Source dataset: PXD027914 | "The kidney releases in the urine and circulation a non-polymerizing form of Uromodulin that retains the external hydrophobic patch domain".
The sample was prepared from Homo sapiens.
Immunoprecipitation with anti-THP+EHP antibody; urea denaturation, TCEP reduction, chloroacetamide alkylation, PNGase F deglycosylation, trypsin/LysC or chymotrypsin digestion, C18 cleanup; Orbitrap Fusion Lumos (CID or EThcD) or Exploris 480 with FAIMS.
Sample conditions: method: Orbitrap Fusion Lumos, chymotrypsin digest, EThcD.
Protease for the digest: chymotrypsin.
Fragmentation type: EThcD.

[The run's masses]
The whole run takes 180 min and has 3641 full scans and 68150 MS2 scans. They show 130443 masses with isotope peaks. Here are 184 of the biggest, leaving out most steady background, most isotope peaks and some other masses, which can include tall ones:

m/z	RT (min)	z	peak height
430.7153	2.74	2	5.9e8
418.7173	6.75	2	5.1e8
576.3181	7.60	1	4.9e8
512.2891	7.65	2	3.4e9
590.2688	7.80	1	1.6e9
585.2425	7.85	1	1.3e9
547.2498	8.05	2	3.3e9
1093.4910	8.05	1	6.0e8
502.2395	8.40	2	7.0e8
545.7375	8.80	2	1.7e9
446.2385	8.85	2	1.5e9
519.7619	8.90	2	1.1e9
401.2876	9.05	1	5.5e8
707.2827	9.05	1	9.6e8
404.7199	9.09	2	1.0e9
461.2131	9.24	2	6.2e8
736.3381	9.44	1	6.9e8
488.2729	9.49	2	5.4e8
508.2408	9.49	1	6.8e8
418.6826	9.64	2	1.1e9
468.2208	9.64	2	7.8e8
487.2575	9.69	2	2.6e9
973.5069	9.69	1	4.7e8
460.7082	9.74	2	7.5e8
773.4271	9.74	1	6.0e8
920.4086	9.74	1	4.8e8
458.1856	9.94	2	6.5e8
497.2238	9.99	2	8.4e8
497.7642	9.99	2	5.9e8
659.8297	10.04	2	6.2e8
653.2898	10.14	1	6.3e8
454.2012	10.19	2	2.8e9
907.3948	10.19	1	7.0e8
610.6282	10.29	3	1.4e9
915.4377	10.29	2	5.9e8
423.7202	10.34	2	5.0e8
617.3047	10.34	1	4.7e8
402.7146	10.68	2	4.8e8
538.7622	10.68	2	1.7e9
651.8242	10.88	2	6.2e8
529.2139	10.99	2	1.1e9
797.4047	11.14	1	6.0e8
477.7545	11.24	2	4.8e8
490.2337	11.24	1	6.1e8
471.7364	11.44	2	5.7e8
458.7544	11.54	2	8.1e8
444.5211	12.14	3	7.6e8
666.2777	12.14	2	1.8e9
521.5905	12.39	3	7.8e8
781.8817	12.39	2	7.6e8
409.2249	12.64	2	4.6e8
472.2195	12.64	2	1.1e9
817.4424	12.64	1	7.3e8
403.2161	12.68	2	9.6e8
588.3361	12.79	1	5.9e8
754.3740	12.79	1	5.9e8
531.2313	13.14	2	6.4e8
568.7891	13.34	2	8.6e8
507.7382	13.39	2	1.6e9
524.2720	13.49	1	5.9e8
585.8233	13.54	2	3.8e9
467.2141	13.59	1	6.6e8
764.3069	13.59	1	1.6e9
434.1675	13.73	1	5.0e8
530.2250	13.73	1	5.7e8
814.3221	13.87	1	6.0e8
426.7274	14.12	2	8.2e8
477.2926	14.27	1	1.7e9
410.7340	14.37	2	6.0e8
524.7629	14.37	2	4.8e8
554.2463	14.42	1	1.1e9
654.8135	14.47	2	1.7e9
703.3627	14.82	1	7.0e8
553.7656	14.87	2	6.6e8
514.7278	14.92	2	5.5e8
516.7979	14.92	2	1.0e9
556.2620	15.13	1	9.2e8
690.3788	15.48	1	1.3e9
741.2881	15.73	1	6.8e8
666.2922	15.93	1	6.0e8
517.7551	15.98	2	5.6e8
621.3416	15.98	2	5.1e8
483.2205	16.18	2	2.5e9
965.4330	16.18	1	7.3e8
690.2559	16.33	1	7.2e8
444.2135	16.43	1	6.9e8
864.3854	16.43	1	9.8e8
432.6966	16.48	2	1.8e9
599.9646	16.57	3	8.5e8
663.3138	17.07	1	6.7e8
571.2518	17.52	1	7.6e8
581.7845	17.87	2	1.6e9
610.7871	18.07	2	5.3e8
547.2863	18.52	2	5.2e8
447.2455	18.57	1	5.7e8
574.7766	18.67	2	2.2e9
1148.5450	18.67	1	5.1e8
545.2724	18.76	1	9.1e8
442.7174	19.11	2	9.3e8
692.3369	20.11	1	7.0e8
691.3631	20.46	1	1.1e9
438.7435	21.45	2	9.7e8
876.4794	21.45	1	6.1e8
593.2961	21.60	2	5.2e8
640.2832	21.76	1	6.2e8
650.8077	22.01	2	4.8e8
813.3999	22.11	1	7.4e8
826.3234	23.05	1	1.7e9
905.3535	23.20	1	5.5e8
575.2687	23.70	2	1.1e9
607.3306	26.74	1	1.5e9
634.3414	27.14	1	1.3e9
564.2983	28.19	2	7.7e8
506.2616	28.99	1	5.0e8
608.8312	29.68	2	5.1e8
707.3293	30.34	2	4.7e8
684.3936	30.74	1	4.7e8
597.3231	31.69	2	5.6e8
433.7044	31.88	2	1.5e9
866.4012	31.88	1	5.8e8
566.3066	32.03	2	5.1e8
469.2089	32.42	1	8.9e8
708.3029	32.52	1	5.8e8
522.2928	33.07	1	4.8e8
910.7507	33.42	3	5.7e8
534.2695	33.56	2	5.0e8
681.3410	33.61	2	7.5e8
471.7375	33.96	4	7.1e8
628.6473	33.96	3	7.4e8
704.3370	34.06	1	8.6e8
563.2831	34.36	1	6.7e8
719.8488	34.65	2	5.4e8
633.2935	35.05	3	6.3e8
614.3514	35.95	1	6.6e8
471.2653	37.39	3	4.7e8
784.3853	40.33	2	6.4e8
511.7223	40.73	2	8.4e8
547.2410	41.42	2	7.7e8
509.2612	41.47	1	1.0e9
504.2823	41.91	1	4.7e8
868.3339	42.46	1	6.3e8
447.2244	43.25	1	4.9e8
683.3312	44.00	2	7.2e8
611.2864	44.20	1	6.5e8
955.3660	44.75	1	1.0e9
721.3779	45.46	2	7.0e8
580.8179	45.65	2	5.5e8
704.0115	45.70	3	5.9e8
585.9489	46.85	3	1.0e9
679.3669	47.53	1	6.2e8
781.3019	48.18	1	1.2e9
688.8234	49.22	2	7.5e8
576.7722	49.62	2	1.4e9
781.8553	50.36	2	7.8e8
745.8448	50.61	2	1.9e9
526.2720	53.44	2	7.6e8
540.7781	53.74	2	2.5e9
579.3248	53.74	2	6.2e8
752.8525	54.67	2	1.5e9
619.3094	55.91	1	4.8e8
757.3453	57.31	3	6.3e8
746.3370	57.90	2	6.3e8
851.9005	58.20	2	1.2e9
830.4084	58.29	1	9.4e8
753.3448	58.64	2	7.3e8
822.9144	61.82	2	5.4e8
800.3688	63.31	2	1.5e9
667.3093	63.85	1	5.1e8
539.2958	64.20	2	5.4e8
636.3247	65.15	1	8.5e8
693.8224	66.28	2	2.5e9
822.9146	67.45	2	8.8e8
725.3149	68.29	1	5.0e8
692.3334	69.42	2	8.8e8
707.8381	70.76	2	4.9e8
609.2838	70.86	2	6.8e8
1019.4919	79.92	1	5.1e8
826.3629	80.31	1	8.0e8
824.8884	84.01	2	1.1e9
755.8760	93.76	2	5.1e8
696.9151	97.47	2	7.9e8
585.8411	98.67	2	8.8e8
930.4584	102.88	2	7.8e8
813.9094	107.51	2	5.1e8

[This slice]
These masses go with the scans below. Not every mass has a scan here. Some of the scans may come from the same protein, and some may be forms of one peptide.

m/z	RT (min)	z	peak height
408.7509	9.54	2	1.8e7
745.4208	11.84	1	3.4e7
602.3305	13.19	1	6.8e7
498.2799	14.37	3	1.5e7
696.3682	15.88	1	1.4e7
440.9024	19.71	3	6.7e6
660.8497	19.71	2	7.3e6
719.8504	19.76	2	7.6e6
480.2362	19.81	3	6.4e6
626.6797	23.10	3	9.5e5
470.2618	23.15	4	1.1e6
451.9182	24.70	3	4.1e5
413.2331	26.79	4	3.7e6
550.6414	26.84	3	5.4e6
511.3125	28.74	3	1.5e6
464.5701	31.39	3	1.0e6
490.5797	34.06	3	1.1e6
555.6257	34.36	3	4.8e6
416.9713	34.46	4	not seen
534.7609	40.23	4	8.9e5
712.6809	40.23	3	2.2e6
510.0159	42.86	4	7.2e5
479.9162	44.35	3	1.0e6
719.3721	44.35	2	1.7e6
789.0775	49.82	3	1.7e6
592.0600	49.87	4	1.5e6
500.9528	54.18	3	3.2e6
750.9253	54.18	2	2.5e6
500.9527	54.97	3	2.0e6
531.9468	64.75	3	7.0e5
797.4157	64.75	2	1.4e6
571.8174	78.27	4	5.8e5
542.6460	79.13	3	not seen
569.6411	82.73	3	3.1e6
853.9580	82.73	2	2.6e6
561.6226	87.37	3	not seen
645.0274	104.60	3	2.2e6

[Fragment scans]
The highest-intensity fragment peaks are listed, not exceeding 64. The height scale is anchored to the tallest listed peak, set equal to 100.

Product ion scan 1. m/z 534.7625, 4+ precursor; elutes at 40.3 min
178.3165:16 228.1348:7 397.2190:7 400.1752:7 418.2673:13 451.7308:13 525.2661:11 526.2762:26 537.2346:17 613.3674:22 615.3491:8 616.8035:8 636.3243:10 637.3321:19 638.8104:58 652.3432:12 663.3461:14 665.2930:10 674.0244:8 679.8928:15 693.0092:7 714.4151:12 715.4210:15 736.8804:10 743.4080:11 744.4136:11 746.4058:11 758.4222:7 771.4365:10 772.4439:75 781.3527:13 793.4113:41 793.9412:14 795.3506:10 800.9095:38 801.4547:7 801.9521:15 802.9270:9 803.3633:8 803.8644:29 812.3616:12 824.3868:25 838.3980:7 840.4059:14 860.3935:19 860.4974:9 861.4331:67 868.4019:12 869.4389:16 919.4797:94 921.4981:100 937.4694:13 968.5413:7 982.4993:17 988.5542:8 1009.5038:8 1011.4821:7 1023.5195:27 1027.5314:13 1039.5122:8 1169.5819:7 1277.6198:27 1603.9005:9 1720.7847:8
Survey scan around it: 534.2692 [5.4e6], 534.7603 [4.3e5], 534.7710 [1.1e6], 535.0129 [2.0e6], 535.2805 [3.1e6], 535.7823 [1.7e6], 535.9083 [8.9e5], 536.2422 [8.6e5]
Peak annotations: y14(2+) 868.4019; z3 +HPY 400.1752; z4 +H 537.2346; z5 +Q 665.2930; z6 +F 812.3616; z10(2+) 638.8104; z14(2+) 860.3935; c4 418.2673; c7 +DVN 746.4058; c8 +D 861.4331; c11 +NPP 1169.5819; c12(2+) +R 663.3461; c13(2+) +F 736.8804; c14(2+) +Q 800.9095; c15(2+) +H 869.4389; z10+H 1277.6198; z14+H 1720.7847
Proposed sequence: VTVTDVNDNPPRFQHHPY
P(correct): 0.90
From: Protocadherin Fat 4 (FAT4, Q6V0I7)

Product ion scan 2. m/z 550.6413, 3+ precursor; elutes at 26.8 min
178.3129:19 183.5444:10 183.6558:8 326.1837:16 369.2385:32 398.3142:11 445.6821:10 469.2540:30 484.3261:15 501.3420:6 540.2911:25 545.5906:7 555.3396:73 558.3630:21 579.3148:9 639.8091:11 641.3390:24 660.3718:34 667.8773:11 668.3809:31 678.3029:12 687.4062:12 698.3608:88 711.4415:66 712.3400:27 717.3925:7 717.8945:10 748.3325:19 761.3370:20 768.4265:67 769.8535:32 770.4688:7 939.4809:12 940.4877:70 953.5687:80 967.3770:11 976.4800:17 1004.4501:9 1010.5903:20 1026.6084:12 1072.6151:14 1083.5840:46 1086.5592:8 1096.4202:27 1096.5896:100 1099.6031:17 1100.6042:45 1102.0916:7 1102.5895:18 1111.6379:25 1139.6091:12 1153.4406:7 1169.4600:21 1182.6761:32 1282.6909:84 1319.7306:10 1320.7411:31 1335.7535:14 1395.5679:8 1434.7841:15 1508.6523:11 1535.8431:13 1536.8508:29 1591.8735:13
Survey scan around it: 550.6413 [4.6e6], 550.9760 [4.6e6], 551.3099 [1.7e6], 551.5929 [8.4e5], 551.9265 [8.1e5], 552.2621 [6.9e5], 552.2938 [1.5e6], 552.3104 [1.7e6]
Peak annotations: y4 484.3261; y9 1026.6084; y12 +HAT 1335.7535; y12(2+) 668.3809; z3 +RPL 369.2385; z5 +SV 555.3396; z6 +R 711.4415; z8 +EI 953.5687; z9 +G 1010.5903; z10 +T 1111.6379; z11 +A 1182.6761; z12 +H 1319.7306; z12(2+) 660.3718; z13(2+) +N 717.3925; c4 469.2540; c5 +A 540.2911; c6 +T 641.3390; c7 +G 698.3608; c9 +EI 940.4877; c10 +R 1096.5896; c12 +SV 1282.6909; c14 +RP 1535.8431; c14(2+) 768.4265; z12+H 1320.7411; z13+H 1434.7841; c9-H 939.4809; z13(2+) isotope 717.8945
Proposed sequence: SINHATGEIRSVRPL
P(correct): 0.99
From: Protocadherin Fat 4 (FAT4, Q6V0I7)

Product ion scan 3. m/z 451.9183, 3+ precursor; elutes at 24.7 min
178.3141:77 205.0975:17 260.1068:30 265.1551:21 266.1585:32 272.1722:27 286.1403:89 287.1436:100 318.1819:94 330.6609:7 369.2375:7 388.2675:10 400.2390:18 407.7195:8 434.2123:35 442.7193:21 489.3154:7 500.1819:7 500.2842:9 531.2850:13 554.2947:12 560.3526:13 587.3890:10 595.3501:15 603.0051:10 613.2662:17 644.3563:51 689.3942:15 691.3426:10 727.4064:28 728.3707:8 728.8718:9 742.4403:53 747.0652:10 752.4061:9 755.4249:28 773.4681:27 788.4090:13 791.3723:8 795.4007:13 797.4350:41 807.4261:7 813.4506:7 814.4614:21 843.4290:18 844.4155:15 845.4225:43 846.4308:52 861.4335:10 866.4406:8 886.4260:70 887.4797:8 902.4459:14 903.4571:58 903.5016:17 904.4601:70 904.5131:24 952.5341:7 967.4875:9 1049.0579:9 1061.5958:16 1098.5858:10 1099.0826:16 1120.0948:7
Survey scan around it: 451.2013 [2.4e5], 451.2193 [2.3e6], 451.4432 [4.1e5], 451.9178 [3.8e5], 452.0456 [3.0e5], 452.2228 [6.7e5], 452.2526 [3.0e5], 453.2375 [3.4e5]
Peak annotations: z7 795.4007; z8 +A 866.4406; z9 +T 967.4875; c3 +TLR 388.2675; c4 +T 489.3154; c5 +A 560.3526; c6 +E 689.3942; c10 1061.5958; c11(2+) +K 595.3501
Proposed sequence: TLRTAETITGKY
P(correct): 0.90
From: Myocilin (MYOC, Q99972)

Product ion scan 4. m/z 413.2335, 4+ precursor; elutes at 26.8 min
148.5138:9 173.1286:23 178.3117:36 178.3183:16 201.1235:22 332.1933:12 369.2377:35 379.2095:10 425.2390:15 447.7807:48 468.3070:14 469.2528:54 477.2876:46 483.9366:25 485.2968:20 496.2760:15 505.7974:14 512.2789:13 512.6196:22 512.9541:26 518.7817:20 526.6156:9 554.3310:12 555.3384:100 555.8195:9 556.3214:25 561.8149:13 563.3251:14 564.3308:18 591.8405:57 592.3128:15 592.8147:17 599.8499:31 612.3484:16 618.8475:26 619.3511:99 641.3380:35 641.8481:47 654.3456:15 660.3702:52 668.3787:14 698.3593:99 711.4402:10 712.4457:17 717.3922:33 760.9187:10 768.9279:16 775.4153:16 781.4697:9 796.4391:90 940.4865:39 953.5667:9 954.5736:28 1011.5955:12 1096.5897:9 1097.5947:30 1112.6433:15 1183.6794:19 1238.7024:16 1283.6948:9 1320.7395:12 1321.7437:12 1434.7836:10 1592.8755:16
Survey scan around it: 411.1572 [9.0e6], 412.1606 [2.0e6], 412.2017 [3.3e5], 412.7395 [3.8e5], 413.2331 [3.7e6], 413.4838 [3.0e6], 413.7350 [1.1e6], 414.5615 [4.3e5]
The same neutral mass as scan 2, at another charge and at about the same time. Recurring here: that scan's c10, y12(2+), z3, z5, z6, z8, z12(2+) and z13(2+).
Peak annotations: y8(2+) 485.2968; y10(2+) +TG 564.3308; y11(2+) +A 599.8499; y12(2+) +H 668.3787; y13(3+) +N 483.9366; z3 +RPL 369.2377; z4 +V 468.3070; z5 +S 555.3384; z6 +R 711.4402; z8 +EI 953.5667; z8(2+) 477.2876; z9(2+) +G 505.7974; z10(2+) +T 556.3214; z11(2+) +A 591.8405; z12(2+) +H 660.3702; z13(2+) +N 717.3922; b2 +SI 201.1235; c3 +SIN 332.1933; c4 +H 469.2528; c6 +AT 641.3380; c7 +G 698.3593; c9 +EI 940.4865; c10 +R 1096.5897; c11(2+) +S 592.3128; c12(2+) +V 641.8481; c14(3+) +RP 512.6196; y5-NH3 554.3310; y10-NH3(2+) 555.8195; z6+H 712.4457; z8+H 954.5736; z9+H 1011.5955; z10+H 1112.6433; z11+H 1183.6794; z12+H 1320.7395; z13+H 1434.7836; a2 173.1286; c14(3+) isotope 512.9541; c11(2+) isotope 592.8147; z12+H isotope 1321.7437
Proposed sequence: SINHATGEIRSVRPL
P(correct): 0.99
From: Protocadherin Fat 4 (FAT4, Q6V0I7)

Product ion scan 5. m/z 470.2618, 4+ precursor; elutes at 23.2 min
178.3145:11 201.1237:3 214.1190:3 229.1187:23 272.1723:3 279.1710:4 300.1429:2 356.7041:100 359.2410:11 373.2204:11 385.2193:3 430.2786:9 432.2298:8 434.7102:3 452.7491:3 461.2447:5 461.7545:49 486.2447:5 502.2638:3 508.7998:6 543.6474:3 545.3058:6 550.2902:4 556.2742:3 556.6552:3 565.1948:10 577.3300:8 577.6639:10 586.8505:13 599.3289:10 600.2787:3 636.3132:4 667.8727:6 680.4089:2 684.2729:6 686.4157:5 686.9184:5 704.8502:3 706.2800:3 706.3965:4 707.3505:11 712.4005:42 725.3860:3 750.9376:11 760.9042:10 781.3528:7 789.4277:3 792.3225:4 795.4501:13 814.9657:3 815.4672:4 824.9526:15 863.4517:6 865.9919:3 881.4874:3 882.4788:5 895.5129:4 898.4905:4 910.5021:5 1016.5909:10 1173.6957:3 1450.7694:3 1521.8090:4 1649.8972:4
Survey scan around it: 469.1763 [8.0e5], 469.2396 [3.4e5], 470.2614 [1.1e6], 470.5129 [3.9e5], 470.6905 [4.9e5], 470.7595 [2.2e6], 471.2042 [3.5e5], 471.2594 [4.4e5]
Peak annotations: z5 636.3132; z6 +A 707.3505; z7 +R 863.4517; z7(2+) 432.2298; z11(2+) 667.8727; z12(2+) +D 725.3860; z13(2+) +A 760.9042; z14(2+) +K 824.9526; b2 +VN 214.1190; c3 +VNK 359.2410; c4 +A 430.2786; c5 +D 545.3058; c7 +FP 789.4277; c9 +KV 1016.5909; c9(2+) 508.7998; c10(2+) +R 586.8505; c12(2+) +AK 686.4157; c13(2+) +E 750.9376; c14(2+) +Q 814.9657; c14(3+) 543.6474; c15(3+) +T 577.3300; z12+H 1450.7694; z13+H 1521.8090; z14+H 1649.8972; b8-H2O 882.4788; c15(3+) isotope 577.6639; c12(2+) isotope 686.9184; c14(2+) isotope 815.4672
Proposed sequence: VNKADFPKVRAKEQTF
P(correct): 0.99
From: Protocadherin Fat 4 (FAT4, Q6V0I7)

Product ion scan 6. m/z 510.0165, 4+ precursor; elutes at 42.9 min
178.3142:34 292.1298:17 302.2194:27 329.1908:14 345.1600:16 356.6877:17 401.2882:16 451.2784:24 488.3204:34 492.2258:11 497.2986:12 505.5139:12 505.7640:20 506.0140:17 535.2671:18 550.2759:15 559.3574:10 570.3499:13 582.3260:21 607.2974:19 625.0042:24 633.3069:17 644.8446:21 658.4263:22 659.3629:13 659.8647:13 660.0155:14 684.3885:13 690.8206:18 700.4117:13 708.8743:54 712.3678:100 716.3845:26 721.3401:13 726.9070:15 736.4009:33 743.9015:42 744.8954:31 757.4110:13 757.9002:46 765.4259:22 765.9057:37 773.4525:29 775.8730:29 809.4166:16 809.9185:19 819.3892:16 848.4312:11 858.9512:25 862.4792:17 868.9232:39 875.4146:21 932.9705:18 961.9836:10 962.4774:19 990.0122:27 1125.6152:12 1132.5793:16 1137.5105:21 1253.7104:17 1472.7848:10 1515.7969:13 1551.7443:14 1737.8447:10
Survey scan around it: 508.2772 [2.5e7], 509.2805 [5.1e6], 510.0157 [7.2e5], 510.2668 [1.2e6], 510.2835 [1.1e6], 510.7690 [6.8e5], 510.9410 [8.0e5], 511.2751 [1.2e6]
Peak annotations: z4 550.2759; z5 +G 607.2974; z6 +N 721.3401; z8 +GP 875.4146; z10 +DF 1137.5105; z11(2+) +K 633.3069; z12(2+) +D 690.8206; z14(2+) +AV 775.8730; z15(2+) +S 819.3892; z16(2+) +V 868.9232; z17(2+) +K 932.9705; c3 +VGK 302.2194; c4 +V 401.2882; c5 +S 488.3204; c6 +A 559.3574; c7 +V 658.4263; c8 +D 773.4525; c9(2+) +K 451.2784; c11(2+) +DF 582.3260; c13(2+) +GP 659.3629; c14(2+) +N 716.3845; c15(2+) +G 744.8954; c16(2+) +E 809.4166; c17(2+) +V 858.9512; c18(3+) +R 625.0042; z14+H 1551.7443; z16+H 1737.8447; parent-H2O(4+) 505.5139; parent-NH3(4+) 505.7640; parent-NH3(4+) isotope 506.0140; c13(2+) isotope 659.8647; c16(2+) isotope 809.9185
Proposed sequence: VGKVSAVDKDFGPNGEVRY
P(correct): 0.99
From: Protocadherin Fat 4 (FAT4, Q6V0I7)

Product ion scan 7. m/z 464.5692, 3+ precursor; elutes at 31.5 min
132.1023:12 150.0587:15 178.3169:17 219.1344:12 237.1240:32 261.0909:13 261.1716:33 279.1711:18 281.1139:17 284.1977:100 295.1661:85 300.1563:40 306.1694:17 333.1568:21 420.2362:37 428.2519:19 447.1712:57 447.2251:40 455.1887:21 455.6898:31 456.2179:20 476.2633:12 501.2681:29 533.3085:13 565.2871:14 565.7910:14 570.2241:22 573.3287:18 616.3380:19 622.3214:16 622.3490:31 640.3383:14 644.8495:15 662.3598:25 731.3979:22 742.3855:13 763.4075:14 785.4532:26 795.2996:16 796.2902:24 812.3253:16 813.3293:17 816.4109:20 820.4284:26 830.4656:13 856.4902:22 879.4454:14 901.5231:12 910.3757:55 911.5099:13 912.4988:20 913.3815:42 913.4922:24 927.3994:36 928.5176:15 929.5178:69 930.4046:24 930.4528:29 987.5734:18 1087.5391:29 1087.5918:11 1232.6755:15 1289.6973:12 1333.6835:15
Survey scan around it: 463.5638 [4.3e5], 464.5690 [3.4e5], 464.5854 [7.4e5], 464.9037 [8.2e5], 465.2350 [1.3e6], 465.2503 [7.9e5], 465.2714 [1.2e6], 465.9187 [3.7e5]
Peak annotations: z2 +RF 306.1694; c8 816.4109; c10 +DR 1087.5391; c11(2+) +R 622.3214; y10-NH3(2+) 565.7910
Proposed sequence: EDGVVPTTDRRF
P(correct): 0.35
From: T-cell antigen CD7 (CD7, P09564), if the peptide is right

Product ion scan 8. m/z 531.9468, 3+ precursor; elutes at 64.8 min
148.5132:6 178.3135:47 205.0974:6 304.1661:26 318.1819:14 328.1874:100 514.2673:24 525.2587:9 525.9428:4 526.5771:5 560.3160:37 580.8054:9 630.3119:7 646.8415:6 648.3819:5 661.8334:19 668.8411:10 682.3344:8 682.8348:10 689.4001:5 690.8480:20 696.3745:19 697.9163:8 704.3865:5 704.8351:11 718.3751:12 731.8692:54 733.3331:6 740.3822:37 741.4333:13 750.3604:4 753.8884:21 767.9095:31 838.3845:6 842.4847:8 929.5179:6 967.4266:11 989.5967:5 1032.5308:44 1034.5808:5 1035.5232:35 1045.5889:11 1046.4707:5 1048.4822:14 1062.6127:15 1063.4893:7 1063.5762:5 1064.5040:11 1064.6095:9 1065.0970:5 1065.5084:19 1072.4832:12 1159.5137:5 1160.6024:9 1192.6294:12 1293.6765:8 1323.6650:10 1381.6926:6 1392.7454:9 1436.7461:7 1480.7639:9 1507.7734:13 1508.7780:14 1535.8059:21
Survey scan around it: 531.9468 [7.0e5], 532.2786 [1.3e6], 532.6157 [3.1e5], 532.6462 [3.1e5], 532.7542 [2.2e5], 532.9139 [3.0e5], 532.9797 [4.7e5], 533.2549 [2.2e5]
Peak annotations: y12(2+) 704.3865; z9 1035.5232; z11(2+) +TR 646.8415; z12(2+) +V 696.3745; z13(2+) +D 753.8884; b12(2+) 682.3344; b13(2+) +V 731.8692; c5 560.3160; c10 1160.6024; c10(2+) 580.8054; c11 +Y 1323.6650; c12(2+) +G 690.8480; c13(2+) +V 740.3822; z10+H 1192.6294; z11+H 1293.6765; z12+H 1392.7454; z13+H 1507.7734; parent-H2O(3+) 525.9428; b12(2+) isotope 682.8348; z13+H isotope 1508.7780
Proposed sequence: ADVTRRLSEDYGVL
P(correct): 0.99
From: Peroxiredoxin-2 (PRDX2, P32119)

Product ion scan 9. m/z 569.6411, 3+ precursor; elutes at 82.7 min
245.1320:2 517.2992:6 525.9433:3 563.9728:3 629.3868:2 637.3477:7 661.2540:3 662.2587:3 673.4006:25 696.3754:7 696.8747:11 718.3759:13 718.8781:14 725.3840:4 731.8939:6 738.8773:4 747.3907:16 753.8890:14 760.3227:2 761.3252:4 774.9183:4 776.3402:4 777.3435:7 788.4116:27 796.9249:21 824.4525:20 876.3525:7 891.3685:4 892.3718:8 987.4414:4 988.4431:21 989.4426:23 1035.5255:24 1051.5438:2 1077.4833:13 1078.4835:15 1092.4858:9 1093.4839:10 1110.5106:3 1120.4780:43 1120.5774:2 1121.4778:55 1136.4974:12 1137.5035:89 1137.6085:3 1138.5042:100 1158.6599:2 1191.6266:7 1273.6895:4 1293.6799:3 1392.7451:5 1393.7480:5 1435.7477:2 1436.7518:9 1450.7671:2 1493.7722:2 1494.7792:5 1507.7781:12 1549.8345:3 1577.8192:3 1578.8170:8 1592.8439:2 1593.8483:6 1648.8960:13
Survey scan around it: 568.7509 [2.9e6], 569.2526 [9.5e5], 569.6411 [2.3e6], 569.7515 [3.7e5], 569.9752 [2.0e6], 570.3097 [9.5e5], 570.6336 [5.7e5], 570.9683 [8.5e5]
Compared with scan 8, this peptide measures about 113.08 Da heavier. Shared peaks include scan 8's z9, z12(2+) and z13(2+). Moved by the same mass, divided by the ion's charge: scan 8's b12(2+) to 738.8773 (b13(2+) here), b13(2+) to 788.4116 (b14(2+) here), c5 to 673.4006 (c6 here), c10 to 1273.6895 (c11 here), c10(2+) to 637.3477 (c11(2+) here).
Peak annotations: y9 1051.5438; z9 1035.5255; z10 +R 1191.6266; z12(2+) +VT 696.3754; z13(2+) +D 753.8890; z14 +A 1577.8192; b13(2+) 738.8773; b14(2+) +V 788.4116; c5 517.2992; c6 +R 673.4006; c10 1158.6599; c11 +D 1273.6895; c11(2+) 637.3477; c12 +Y 1436.7518; c12(2+) 718.8781; c13 +G 1493.7722; c13(2+) 747.3907; c14 +V 1592.8439; c14(2+) 796.9249; z11+H 1293.6799; z12+H 1392.7451; z13+H 1507.7781; z14+H 1578.8170; c12-H 1435.7477; z12(2+) isotope 696.8747; z12+H isotope 1393.7480
Proposed sequence: LADVTRRLSEDYGVL
P(correct): 0.99
From: Peroxiredoxin-2 (PRDX2, P32119)

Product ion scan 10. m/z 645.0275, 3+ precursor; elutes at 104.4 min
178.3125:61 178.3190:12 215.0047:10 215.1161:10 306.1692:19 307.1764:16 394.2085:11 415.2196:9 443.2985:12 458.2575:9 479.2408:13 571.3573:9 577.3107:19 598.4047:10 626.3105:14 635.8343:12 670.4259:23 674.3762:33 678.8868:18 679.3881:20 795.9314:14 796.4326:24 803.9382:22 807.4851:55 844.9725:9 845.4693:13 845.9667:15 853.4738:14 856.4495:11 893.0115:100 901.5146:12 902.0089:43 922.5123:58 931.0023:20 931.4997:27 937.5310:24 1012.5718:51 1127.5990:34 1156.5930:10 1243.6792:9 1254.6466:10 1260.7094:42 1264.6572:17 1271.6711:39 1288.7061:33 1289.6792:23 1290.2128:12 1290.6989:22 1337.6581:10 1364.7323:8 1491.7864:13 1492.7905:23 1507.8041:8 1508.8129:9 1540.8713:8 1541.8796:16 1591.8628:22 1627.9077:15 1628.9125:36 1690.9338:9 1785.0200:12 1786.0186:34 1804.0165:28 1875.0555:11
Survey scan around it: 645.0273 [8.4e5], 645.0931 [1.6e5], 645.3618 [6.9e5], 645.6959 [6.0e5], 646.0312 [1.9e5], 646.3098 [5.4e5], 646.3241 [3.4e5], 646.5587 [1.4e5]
Peak annotations: y5 577.3107; y8(2+) +PQI 458.2575; y13 1507.8041; y14(2+) +V 803.9382; y15(2+) +V 853.4738; z2 +RF 306.1692; z6 674.3762; z9 +LPQ 1012.5718; z10 +D 1127.5990; z11 +H 1264.6572; z13 +QV 1491.7864; z14(2+) +V 795.9314; z15(2+) +V 845.4693; z16(2+) +L 902.0089; b11 1243.6792; b12(2+) +I 678.8868; c4 443.2985; c5 +Q 571.3573; c6 +V 670.4259; c7 +H 807.4851; c8 +D 922.5123; c11 +LPQ 1260.7094; c14 +IPA 1541.8796; c15 +S 1628.9125; c16 +R 1785.0200; c16(2+) 893.0115; z2+H 307.1764; z3+H 394.2085; z12+H 1364.7323; z13+H 1492.7905; z14+H 1591.8628; z15+H 1690.9338; z16+H 1804.0165; c14-H 1540.8713; c15-H 1627.9077; b12(2+) isotope 679.3881; z14(2+) isotope 796.4326; z15(2+) isotope 845.9667; y13 isotope 1508.8129
Proposed sequence: NLVVQVHDLPQIPASRF
P(correct): 0.99
From: Protocadherin Fat 4 (FAT4, Q6V0I7)

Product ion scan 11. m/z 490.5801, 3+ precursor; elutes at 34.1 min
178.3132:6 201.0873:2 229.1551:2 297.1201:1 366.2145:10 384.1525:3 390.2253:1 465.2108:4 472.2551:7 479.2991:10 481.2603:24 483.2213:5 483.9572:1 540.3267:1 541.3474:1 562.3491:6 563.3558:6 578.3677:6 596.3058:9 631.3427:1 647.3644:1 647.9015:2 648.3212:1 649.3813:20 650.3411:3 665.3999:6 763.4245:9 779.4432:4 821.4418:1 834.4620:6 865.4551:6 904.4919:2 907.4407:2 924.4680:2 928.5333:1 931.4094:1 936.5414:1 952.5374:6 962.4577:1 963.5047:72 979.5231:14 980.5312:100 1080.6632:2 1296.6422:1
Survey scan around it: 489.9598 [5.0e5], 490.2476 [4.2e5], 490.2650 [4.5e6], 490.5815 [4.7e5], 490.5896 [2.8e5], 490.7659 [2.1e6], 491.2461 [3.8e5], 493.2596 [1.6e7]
Peak annotations: z8 931.4094; z11(2+) +KVH 648.3212; c5 540.3267; y8-H2O(2+) 465.2108; z11+H 1296.6422
Proposed sequence: TGKVHEDVFPGHF
P(correct): 0.60
From: Protocadherin Fat 2 (FAT2, Q9NYQ8), if the peptide is right

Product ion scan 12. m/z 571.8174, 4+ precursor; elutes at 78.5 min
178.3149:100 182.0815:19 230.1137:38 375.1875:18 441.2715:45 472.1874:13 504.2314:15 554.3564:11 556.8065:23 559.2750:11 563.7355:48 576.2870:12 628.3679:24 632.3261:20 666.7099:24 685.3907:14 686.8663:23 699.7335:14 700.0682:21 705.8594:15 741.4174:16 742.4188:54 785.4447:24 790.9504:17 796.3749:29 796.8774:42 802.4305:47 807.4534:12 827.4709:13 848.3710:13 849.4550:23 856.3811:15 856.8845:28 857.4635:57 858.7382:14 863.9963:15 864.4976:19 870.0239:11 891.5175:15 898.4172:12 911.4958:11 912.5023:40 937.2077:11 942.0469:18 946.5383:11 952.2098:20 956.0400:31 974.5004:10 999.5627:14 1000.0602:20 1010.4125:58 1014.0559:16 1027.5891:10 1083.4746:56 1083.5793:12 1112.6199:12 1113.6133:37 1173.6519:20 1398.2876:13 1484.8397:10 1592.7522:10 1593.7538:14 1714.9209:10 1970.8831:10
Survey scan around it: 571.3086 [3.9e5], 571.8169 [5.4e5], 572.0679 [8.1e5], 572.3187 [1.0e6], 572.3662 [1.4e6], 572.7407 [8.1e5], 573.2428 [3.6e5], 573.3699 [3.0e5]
Peak annotations: z4 559.2750; z6 +LI 785.4447; z9 +YPK 1173.6519; z12(2+) +RPG 742.4188; z14(2+) +AV 827.4709; z15(2+) +K 891.5175; z16(2+) +E 956.0400; c3 +ELD 375.1875; c4 +E 504.2314; c5 +K 632.3261; c7 +AV 802.4305; c10(2+) +RPG 556.8065; c12(2+) +YP 686.8663; c14(2+) +KL 807.4534; c15(2+) +I 863.9963; c16(2+) +R 942.0469; c16(3+) 628.3679; c17(2+) +D 999.5627; c17(3+) 666.7099; c18(3+) +V 699.7335; y12-H2O(2+) 741.4174; y13-H2O(2+) 790.9504; z12+H 1484.8397; c18(3+) isotope 700.0682; c15(2+) isotope 864.4976; c17(2+) isotope 1000.0602
Proposed sequence: ELDEKAVRPGYPKLIRDVW
P(correct): 0.99
From: Vitronectin (VTN, P04004)

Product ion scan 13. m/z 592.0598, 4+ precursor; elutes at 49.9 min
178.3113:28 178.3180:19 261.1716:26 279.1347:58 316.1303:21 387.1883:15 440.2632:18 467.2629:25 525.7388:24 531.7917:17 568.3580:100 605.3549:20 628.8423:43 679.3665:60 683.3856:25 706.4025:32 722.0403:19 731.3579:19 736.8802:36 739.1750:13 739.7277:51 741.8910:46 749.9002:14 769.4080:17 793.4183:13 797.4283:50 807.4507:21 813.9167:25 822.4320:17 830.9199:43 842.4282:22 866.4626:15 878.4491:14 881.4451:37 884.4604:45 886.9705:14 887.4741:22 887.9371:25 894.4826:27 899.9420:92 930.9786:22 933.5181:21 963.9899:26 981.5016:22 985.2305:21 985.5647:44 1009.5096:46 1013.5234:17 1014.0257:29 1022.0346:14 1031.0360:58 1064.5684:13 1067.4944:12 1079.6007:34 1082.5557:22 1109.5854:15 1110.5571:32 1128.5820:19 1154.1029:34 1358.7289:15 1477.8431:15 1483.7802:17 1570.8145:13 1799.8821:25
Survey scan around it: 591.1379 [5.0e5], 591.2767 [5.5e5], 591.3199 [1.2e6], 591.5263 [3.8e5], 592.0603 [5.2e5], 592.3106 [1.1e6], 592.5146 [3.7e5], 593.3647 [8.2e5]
Peak annotations: y13(2+) 749.9002; y14(2+) +S 793.4183; z5 605.3549; z6 +T 706.4025; z7 +T 807.4507; z8 +S 894.4826; z9 +D 1009.5096; z10 +T 1110.5571; z13(2+) +FPK 741.8910; z15(2+) +GS 813.9167; z16(2+) +G 842.4282; z17(2+) +D 899.9420; z18(2+) +K 963.9899; z19(2+) +V 1013.5234; c4 440.2632; c5 +K 568.3580; c6 +D 683.3856; c8 +GG 797.4283; c9 +S 884.4604; c11 +FP 1128.5820; c12(2+) +K 628.8423; c13(2+) +T 679.3665; c14(2+) +D 736.8802; c16(2+) +ST 830.9199; c17(2+) +T 881.4451; c18(2+) +V 930.9786; c19(2+) +T 981.5016; c20(2+) +V 1031.0360; c21(3+) +R 739.7277; z13+H 1483.7802; z14+H 1570.8145; z17+H 1799.8821; z19(2+) isotope 1014.0257
Proposed sequence: SVHVKDGGSFPKTDSTTVTVRF
P(correct): 0.99
From: Protocadherin Fat 4 (FAT4, Q6V0I7)

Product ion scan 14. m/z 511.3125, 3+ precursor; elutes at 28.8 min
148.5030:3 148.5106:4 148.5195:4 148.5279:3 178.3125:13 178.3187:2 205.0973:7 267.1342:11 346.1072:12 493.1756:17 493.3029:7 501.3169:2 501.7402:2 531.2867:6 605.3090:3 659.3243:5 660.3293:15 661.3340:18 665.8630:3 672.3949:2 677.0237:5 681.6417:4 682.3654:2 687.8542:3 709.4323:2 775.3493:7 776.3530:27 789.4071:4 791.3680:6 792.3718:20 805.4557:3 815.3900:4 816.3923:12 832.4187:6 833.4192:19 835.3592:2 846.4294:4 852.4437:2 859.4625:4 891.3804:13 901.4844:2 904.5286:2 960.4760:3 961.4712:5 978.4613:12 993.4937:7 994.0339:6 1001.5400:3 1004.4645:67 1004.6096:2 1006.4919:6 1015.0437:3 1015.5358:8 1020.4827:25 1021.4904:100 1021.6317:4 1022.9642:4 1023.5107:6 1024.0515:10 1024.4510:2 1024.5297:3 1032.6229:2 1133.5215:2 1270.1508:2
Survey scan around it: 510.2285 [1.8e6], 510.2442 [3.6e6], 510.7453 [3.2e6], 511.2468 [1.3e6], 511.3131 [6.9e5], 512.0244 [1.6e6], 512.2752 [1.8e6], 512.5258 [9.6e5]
Peak annotations: -
Proposed sequence: unknown

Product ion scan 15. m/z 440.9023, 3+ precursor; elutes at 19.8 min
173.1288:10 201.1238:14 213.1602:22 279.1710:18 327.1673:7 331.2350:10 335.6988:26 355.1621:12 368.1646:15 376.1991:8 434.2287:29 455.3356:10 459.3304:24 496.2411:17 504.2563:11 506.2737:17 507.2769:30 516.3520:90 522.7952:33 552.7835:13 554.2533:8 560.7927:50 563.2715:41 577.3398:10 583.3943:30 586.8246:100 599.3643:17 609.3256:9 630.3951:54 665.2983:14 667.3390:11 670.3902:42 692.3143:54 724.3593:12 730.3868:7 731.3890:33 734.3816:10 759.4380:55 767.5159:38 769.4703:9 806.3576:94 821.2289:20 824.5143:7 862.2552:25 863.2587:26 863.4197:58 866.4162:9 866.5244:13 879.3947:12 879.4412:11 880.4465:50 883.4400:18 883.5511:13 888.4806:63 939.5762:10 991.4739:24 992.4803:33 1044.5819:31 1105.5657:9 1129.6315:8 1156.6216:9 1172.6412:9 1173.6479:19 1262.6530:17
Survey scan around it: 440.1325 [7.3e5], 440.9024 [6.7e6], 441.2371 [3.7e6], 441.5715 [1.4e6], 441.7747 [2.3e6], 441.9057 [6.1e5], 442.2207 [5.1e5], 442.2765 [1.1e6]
Peak annotations: y7 879.3947; y9(2+) +IK 560.7927; z3 +RQF 434.2287; z4 +E 563.2715; z5 +E 692.3143; z6 +N 806.3576; z8 +KG 991.4739; z8(2+) 496.2411; z9(2+) +I 552.7835; z10(2+) +I 609.3256; b2 +SI 201.1238; c3 +SII 331.2350; c4 +K 459.3304; c5 +G 516.3520; c6 +N 630.3951; c7 +E 759.4380; c8 +E 888.4806; c9 +R 1044.5819; c9(2+) 522.7952; c10 +Q 1172.6412; c10(2+) 586.8246; z8+H 992.4803; z9+H 1105.5657; a2 173.1288
Proposed sequence: SIIKGNEERQF
P(correct): 0.99
From: Protocadherin Fat 4 (FAT4, Q6V0I7)

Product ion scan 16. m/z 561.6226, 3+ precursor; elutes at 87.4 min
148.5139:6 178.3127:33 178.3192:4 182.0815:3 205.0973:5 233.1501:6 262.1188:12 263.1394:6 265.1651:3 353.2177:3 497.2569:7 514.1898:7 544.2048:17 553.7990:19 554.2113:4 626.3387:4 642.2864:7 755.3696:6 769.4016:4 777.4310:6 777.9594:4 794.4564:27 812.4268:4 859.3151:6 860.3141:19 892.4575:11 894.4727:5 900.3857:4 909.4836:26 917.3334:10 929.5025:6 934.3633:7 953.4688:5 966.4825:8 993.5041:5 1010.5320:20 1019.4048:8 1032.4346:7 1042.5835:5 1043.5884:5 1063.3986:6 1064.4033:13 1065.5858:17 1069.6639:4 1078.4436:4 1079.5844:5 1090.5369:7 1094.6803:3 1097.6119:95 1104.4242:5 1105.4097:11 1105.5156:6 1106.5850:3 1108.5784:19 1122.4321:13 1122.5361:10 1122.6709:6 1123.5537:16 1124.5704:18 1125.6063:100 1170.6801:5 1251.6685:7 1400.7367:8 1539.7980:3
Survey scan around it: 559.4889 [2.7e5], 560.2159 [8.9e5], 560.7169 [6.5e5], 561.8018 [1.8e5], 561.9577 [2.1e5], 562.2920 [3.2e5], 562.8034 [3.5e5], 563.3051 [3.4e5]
Peak annotations: y1 +W 205.0973; z8 929.5025; z9 +L 1042.5835; z10 +K 1170.6801; z12 +DD 1400.7367; z13(2+) +H 769.4016; c4 514.1898; c5 +K 642.2864; c6 +L 755.3696; c8 +TP 953.4688; c11 +KIG 1251.6685; c11(2+) 626.3387; z9+H 1043.5884
Proposed sequence: EHDDKLTPKIGFPW
P(correct): 0.90
From: Radixin (RDX, P35241)

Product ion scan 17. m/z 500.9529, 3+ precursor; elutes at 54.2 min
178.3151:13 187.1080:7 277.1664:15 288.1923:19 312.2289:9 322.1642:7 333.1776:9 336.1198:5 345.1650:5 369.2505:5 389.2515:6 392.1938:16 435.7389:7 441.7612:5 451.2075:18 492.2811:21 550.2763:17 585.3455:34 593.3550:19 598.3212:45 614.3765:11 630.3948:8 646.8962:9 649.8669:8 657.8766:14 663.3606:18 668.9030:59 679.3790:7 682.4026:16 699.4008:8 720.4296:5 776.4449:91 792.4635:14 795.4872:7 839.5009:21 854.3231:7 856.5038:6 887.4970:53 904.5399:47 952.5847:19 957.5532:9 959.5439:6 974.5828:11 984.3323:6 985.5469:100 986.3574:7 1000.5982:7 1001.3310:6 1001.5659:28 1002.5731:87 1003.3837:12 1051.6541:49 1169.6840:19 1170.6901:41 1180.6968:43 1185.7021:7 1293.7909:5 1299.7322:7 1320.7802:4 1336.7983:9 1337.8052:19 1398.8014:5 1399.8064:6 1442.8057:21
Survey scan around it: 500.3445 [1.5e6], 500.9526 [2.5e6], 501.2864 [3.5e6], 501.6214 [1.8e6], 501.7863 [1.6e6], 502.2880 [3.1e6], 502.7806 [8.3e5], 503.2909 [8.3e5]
Peak annotations: y5 679.3790; y6 +I 792.4635; y10 1185.7021; y10(2+) 593.3550; y11(2+) +E 657.8766; z2 +RY 322.1642; z3 +E 451.2075; z4 +V 550.2763; z5 +L 663.3606; z6 +I 776.4449; z7 +K 904.5399; z10 +APP 1169.6840; z10(2+) 585.3455; z11(2+) +E 649.8669; z12(2+) +V 699.4008; b2 +SV 187.1080; c3 +SVE 333.1776; c6 +APP 598.3212; c8 +KI 839.5009; c9 +L 952.5847; c10 +V 1051.6541; c11 +E 1180.6968; c12 +R 1336.7983; c12(2+) 668.9030; z10+H 1170.6901; z11+H 1299.7322; z12+H 1398.8014; z12+H isotope 1399.8064
Proposed sequence: SVEAPPKILVERY
P(correct): 0.99
From: IST1 homolog (IST1, P53990)

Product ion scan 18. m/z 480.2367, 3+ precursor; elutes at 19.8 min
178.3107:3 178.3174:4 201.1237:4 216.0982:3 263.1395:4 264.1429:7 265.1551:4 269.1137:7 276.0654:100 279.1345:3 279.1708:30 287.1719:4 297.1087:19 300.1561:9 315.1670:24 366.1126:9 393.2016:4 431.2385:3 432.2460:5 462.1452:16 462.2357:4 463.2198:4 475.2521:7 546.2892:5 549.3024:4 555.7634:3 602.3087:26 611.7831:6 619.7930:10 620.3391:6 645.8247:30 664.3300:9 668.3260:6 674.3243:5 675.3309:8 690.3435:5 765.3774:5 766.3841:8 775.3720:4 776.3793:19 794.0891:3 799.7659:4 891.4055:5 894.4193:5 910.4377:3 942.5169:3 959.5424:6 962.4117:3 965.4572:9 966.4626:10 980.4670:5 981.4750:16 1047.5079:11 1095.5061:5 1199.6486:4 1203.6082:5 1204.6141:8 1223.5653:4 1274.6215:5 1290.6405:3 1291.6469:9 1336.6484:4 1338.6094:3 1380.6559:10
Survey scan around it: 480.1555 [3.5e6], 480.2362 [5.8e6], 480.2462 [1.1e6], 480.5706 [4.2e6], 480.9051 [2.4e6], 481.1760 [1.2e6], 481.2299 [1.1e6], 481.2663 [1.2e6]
Peak annotations: y7 910.4377; y8 +A 981.4750; y9(2+) +E 555.7634; y10(2+) +Q 619.7930; z3 +RSF 393.2016; z4 +R 549.3024; z5 +D 664.3300; z6 +T 765.3774; z7 +E 894.4193; z8 +A 965.4572; z10(2+) +QE 611.7831; z11(2+) +L 668.3260; b2 +SL 201.1237; c4 475.2521; c5 +A 546.2892; c6 +E 675.3309; c7 +T 776.3793; c8 +D 891.4055; c9 +R 1047.5079; c10 +R 1203.6082; c10(2+) 602.3087; c11 +S 1290.6405; c11(2+) 645.8247; z6+H 766.3841; z8+H 966.4626; z9+H 1095.5061; z10+H 1223.5653; z11+H 1336.6484; c6-H 674.3243; c7-H 775.3720
Proposed sequence: SLQEAETDRRSF
P(correct): 0.99
From: Protocadherin Fat 4 (FAT4, Q6V0I7)

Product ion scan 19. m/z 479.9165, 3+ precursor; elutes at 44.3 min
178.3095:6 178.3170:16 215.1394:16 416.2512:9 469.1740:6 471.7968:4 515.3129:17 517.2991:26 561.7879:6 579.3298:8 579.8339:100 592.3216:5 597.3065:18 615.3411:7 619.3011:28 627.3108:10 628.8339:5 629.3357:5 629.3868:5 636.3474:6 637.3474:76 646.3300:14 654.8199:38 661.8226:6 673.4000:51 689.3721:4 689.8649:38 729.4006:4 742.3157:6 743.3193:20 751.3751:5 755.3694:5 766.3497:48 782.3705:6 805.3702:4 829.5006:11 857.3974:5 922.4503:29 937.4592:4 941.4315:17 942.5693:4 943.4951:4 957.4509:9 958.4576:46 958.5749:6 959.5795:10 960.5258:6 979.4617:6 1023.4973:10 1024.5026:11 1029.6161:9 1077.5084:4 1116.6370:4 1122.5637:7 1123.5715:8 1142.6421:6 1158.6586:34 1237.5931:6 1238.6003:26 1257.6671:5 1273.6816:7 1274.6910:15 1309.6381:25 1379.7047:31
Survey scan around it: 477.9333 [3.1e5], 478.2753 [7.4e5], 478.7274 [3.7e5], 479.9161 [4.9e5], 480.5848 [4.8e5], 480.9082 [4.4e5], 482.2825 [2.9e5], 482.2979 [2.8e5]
Compared with scan 9, the neutral mass is about 269.17 Da lighter. Recurring here: that scan's c5, c6, c10, c11 and c11(2+). Shifted by that mass, divided by the ion's charge: scan 9's y9 to 782.3705 (y6 here), z9 to 766.3497 (z6 here), z10 to 922.4503 (z7 here), z12(2+) to 561.7879 (z9(2+) here), z13(2+) to 619.3011 (z10(2+) here).
Peak annotations: y6 782.3705; y10(2+) 627.3108; z6 766.3497; z7 +R 922.4503; z8 +T 1023.4973; z9 +V 1122.5637; z9(2+) 561.7879; z10 +D 1237.5931; z10(2+) 619.3011; z11(2+) +A 654.8199; b11(2+) 628.8339; c4 416.2512; c5 +T 517.2991; c6 +R 673.4000; c7 +R 829.5006; c8(2+) +L 471.7968; c9 +S 1029.6161; c9(2+) 515.3129; c10 +E 1158.6586; c10(2+) 579.8339; c11 +D 1273.6816; c11(2+) 637.3474; z8+H 1024.5026; z9+H 1123.5715; z10+H 1238.6003; z11+H 1309.6381; b11(2+) isotope 629.3357
Proposed sequence: LADVTRRLSEDY
P(correct): 0.99
From: Peroxiredoxin-2 (PRDX2, P32119)

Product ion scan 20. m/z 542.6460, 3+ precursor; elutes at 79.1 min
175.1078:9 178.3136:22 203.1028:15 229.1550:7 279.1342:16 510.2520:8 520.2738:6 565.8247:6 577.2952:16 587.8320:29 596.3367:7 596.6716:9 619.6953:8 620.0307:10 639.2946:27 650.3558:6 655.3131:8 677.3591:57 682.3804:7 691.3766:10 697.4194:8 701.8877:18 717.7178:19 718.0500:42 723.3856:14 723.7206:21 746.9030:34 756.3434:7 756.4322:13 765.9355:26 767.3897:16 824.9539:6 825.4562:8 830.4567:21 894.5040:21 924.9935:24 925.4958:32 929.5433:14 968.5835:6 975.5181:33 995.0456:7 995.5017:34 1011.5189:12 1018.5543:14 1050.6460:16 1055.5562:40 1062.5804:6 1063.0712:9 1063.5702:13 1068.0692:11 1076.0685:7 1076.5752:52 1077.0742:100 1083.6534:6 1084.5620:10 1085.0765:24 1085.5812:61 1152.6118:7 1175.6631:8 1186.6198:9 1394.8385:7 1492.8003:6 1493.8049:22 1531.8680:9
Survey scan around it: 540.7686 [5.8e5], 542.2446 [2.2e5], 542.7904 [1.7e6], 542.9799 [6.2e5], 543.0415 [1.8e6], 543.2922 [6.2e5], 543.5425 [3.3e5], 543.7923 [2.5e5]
Peak annotations: z9 1050.6460; z13(2+) 697.4194; b13(2+) 691.3766; c5 520.2738; c6 +G 577.2952; c11 1186.6198; c12(2+) +L 650.3558; c14(2+) +VI 756.4322; z13+H 1394.8385
Proposed sequence: ESKGTGRIPDQLVIL
P(correct): 0.90
From: Transmembrane emp24 domain-containing protein 10 (TMED10, P49755)

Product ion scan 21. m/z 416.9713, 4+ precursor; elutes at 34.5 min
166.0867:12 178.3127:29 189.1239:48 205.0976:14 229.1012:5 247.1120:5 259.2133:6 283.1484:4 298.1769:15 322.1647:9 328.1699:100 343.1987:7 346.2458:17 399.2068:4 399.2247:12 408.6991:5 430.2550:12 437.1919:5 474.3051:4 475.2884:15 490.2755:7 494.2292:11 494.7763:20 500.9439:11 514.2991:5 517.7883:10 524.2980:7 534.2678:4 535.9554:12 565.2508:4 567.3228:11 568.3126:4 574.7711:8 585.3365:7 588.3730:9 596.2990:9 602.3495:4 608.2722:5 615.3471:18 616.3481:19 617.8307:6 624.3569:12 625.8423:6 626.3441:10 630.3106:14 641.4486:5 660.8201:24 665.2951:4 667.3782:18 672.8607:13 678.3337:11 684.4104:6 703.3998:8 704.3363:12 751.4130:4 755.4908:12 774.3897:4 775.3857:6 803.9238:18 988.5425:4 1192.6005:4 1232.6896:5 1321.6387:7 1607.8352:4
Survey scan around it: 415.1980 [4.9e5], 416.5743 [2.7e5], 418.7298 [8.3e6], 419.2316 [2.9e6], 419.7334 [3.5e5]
Peak annotations: z2 +RY 322.1647; z3 +D 437.1919; z4 +Q 565.2508; z5 +L 678.3337; z9(2+) 596.2990; z10(2+) +E 660.8201; z11(2+) +S 704.3363; c2 +IK 259.2133; c3 +S 346.2458; c4 +E 475.2884; c5 +L 588.3730; c6 +D 703.3998; c7(2+) +R 430.2550; c8 +E 988.5425; c8(2+) 494.7763; c10(2+) +LQ 615.3471; c11(2+) +D 672.8607; c12(3+) +R 500.9439; z9+H 1192.6005; z10+H 1321.6387
Proposed sequence: IKSELDRELQDRY
P(correct): 0.99
From: Protocadherin Fat 4 (FAT4, Q6V0I7)

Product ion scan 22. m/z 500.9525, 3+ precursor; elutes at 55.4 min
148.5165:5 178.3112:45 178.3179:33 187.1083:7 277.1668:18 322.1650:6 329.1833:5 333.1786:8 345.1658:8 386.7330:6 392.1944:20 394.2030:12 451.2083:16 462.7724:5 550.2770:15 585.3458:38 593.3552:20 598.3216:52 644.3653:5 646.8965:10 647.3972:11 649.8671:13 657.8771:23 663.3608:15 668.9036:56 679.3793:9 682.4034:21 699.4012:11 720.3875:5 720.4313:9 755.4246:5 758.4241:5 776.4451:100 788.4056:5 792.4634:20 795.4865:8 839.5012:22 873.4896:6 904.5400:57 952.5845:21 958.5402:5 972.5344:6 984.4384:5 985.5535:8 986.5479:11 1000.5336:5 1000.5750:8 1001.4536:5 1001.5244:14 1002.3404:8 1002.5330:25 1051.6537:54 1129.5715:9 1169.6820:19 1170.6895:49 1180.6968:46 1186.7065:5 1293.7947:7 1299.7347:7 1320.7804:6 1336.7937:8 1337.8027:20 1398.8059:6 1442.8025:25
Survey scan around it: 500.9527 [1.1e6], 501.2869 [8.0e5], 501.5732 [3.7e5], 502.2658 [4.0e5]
The same precursor as scan 17. Shared peaks include that scan's z4, z5, z6, z7, z10, z10(2+), z11(2+) and z12(2+).
Peak annotations: y5 679.3793; y6 +I 792.4634; y10(2+) 593.3552; y11(2+) +E 657.8771; z2 +RY 322.1650; z3 +E 451.2083; z4 +V 550.2770; z5 +L 663.3608; z6 +I 776.4451; z7 +K 904.5400; z10 +APP 1169.6820; z10(2+) 585.3458; z11(2+) +E 649.8671; z12(2+) +V 699.4012; b2 +SV 187.1083; c3 +SVE 333.1786; c6 +APP 598.3216; c8 +KI 839.5012; c9 +L 952.5845; c10 +V 1051.6537; c11 +E 1180.6968; c12 +R 1336.7937; c12(2+) 668.9036; z10+H 1170.6895; z11+H 1299.7347; z12+H 1398.8059
Proposed sequence: SVEAPPKILVERY
P(correct): 0.99
From: IST1 homolog (IST1, P53990)

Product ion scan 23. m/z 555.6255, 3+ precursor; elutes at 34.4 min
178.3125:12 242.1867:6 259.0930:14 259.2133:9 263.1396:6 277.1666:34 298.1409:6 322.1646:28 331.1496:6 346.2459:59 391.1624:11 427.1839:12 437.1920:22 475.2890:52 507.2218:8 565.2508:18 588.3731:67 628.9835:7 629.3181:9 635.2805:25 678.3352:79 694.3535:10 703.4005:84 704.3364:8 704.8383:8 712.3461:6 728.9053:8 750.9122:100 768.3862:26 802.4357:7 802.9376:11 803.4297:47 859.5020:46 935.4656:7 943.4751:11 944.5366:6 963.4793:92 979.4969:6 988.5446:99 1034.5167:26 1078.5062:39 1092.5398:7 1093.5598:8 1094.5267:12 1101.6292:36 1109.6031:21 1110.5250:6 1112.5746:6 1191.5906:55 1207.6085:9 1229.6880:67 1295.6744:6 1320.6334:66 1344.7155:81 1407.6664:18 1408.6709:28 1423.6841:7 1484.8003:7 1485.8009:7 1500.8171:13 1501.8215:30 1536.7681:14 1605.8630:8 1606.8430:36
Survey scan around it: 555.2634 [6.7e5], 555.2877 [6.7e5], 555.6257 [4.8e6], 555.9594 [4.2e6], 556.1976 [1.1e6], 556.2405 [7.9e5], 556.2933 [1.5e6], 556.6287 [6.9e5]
The same neutral mass as scan 21, in a different charge state and at about the same time. The peaks in common include scan 21's c5, c6, c8, z2, z3, z4, z5 and z11(2+).
Peak annotations: y5 694.3535; y7 +RE 979.4969; y8 +D 1094.5267; y9 +L 1207.6085; y11 +SE 1423.6841; y11(2+) 712.3461; z2 +RY 322.1646; z3 +D 437.1920; z4 +Q 565.2508; z5 +L 678.3352; z7 +RE 963.4793; z8 +D 1078.5062; z9 +L 1191.5906; z10 +E 1320.6334; z11 +S 1407.6664; z11(2+) 704.3364; z12(2+) +K 768.3862; b2 +IK 242.1867; c2 +IK 259.2133; c3 +S 346.2459; c4 +E 475.2890; c5 +L 588.3731; c6 +D 703.4005; c7 +R 859.5020; c8 +E 988.5446; c9 +L 1101.6292; c10 +Q 1229.6880; c11 +D 1344.7155; c12 +R 1500.8171; c12(2+) 750.9122; z11+H 1408.6709; z12+H 1536.7681; z11(2+) isotope 704.8383
Proposed sequence: IKSELDRELQDRY
P(correct): 0.99
From: Protocadherin Fat 4 (FAT4, Q6V0I7)

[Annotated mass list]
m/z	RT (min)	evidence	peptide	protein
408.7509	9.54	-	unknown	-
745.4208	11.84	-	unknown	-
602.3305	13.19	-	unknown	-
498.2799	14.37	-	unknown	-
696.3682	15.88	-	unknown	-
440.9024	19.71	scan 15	SIIKGNEERQF	FAT4
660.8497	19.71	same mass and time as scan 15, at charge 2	SIIKGNEERQF	FAT4
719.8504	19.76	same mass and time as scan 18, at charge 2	SLQEAETDRRSF	FAT4
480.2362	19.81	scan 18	SLQEAETDRRSF	FAT4
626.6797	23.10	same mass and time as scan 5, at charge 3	VNKADFPKVRAKEQTF	FAT4
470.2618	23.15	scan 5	VNKADFPKVRAKEQTF	FAT4
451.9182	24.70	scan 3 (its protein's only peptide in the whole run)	TLRTAETITGKY	MYOC (rests on one peptide)
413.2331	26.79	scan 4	SINHATGEIRSVRPL	FAT4
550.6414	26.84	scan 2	SINHATGEIRSVRPL	FAT4
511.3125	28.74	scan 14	unknown	-
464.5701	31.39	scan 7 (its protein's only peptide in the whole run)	EDGVVPTTDRRF (only a guess)	CD7, if the peptide is right (rests on one peptide)
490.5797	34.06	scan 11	TGKVHEDVFPGHF (uncertain)	FAT2, if the peptide is right
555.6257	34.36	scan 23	IKSELDRELQDRY	FAT4
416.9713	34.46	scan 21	IKSELDRELQDRY	FAT4
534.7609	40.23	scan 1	VTVTDVNDNPPRFQHHPY	FAT4
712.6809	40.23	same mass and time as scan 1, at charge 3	VTVTDVNDNPPRFQHHPY	FAT4
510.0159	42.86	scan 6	VGKVSAVDKDFGPNGEVRY	FAT4
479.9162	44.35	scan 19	LADVTRRLSEDY	PRDX2
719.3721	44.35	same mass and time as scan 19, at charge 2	LADVTRRLSEDY	PRDX2
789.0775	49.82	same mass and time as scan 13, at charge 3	SVHVKDGGSFPKTDSTTVTVRF	FAT4
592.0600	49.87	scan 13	SVHVKDGGSFPKTDSTTVTVRF	FAT4
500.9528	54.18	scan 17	SVEAPPKILVERY	IST1
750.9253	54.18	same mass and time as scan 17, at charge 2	SVEAPPKILVERY	IST1
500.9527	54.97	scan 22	SVEAPPKILVERY	IST1
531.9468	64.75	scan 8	ADVTRRLSEDYGVL	PRDX2
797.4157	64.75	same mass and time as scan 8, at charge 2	ADVTRRLSEDYGVL	PRDX2
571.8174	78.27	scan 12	ELDEKAVRPGYPKLIRDVW	VTN
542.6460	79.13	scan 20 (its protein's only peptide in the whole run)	ESKGTGRIPDQLVIL	TMED10 (rests on one peptide)
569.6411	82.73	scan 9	LADVTRRLSEDYGVL	PRDX2
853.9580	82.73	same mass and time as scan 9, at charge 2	LADVTRRLSEDYGVL	PRDX2
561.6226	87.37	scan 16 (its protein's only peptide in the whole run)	EHDDKLTPKIGFPW	RDX (rests on one peptide)
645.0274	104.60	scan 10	NLVVQVHDLPQIPASRF	FAT4

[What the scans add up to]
- Scans 1, 2, 4, 5, 6, 10, 13, 15, 18, 21 and 23: 9 peptides of Protocadherin Fat 4 (FAT4, Q6V0I7). These scans cover residues 621-632, 1054-1066, 1119-1137, 1248-1258, 2015-2031, 2454-2471, 2537-2574 and 2717-2731 of its 4981 residues.
- Scans 8, 9 and 19: 3 peptides of Peroxiredoxin-2 (PRDX2, P32119). These scans cover residues 104-118 of its 198 residues.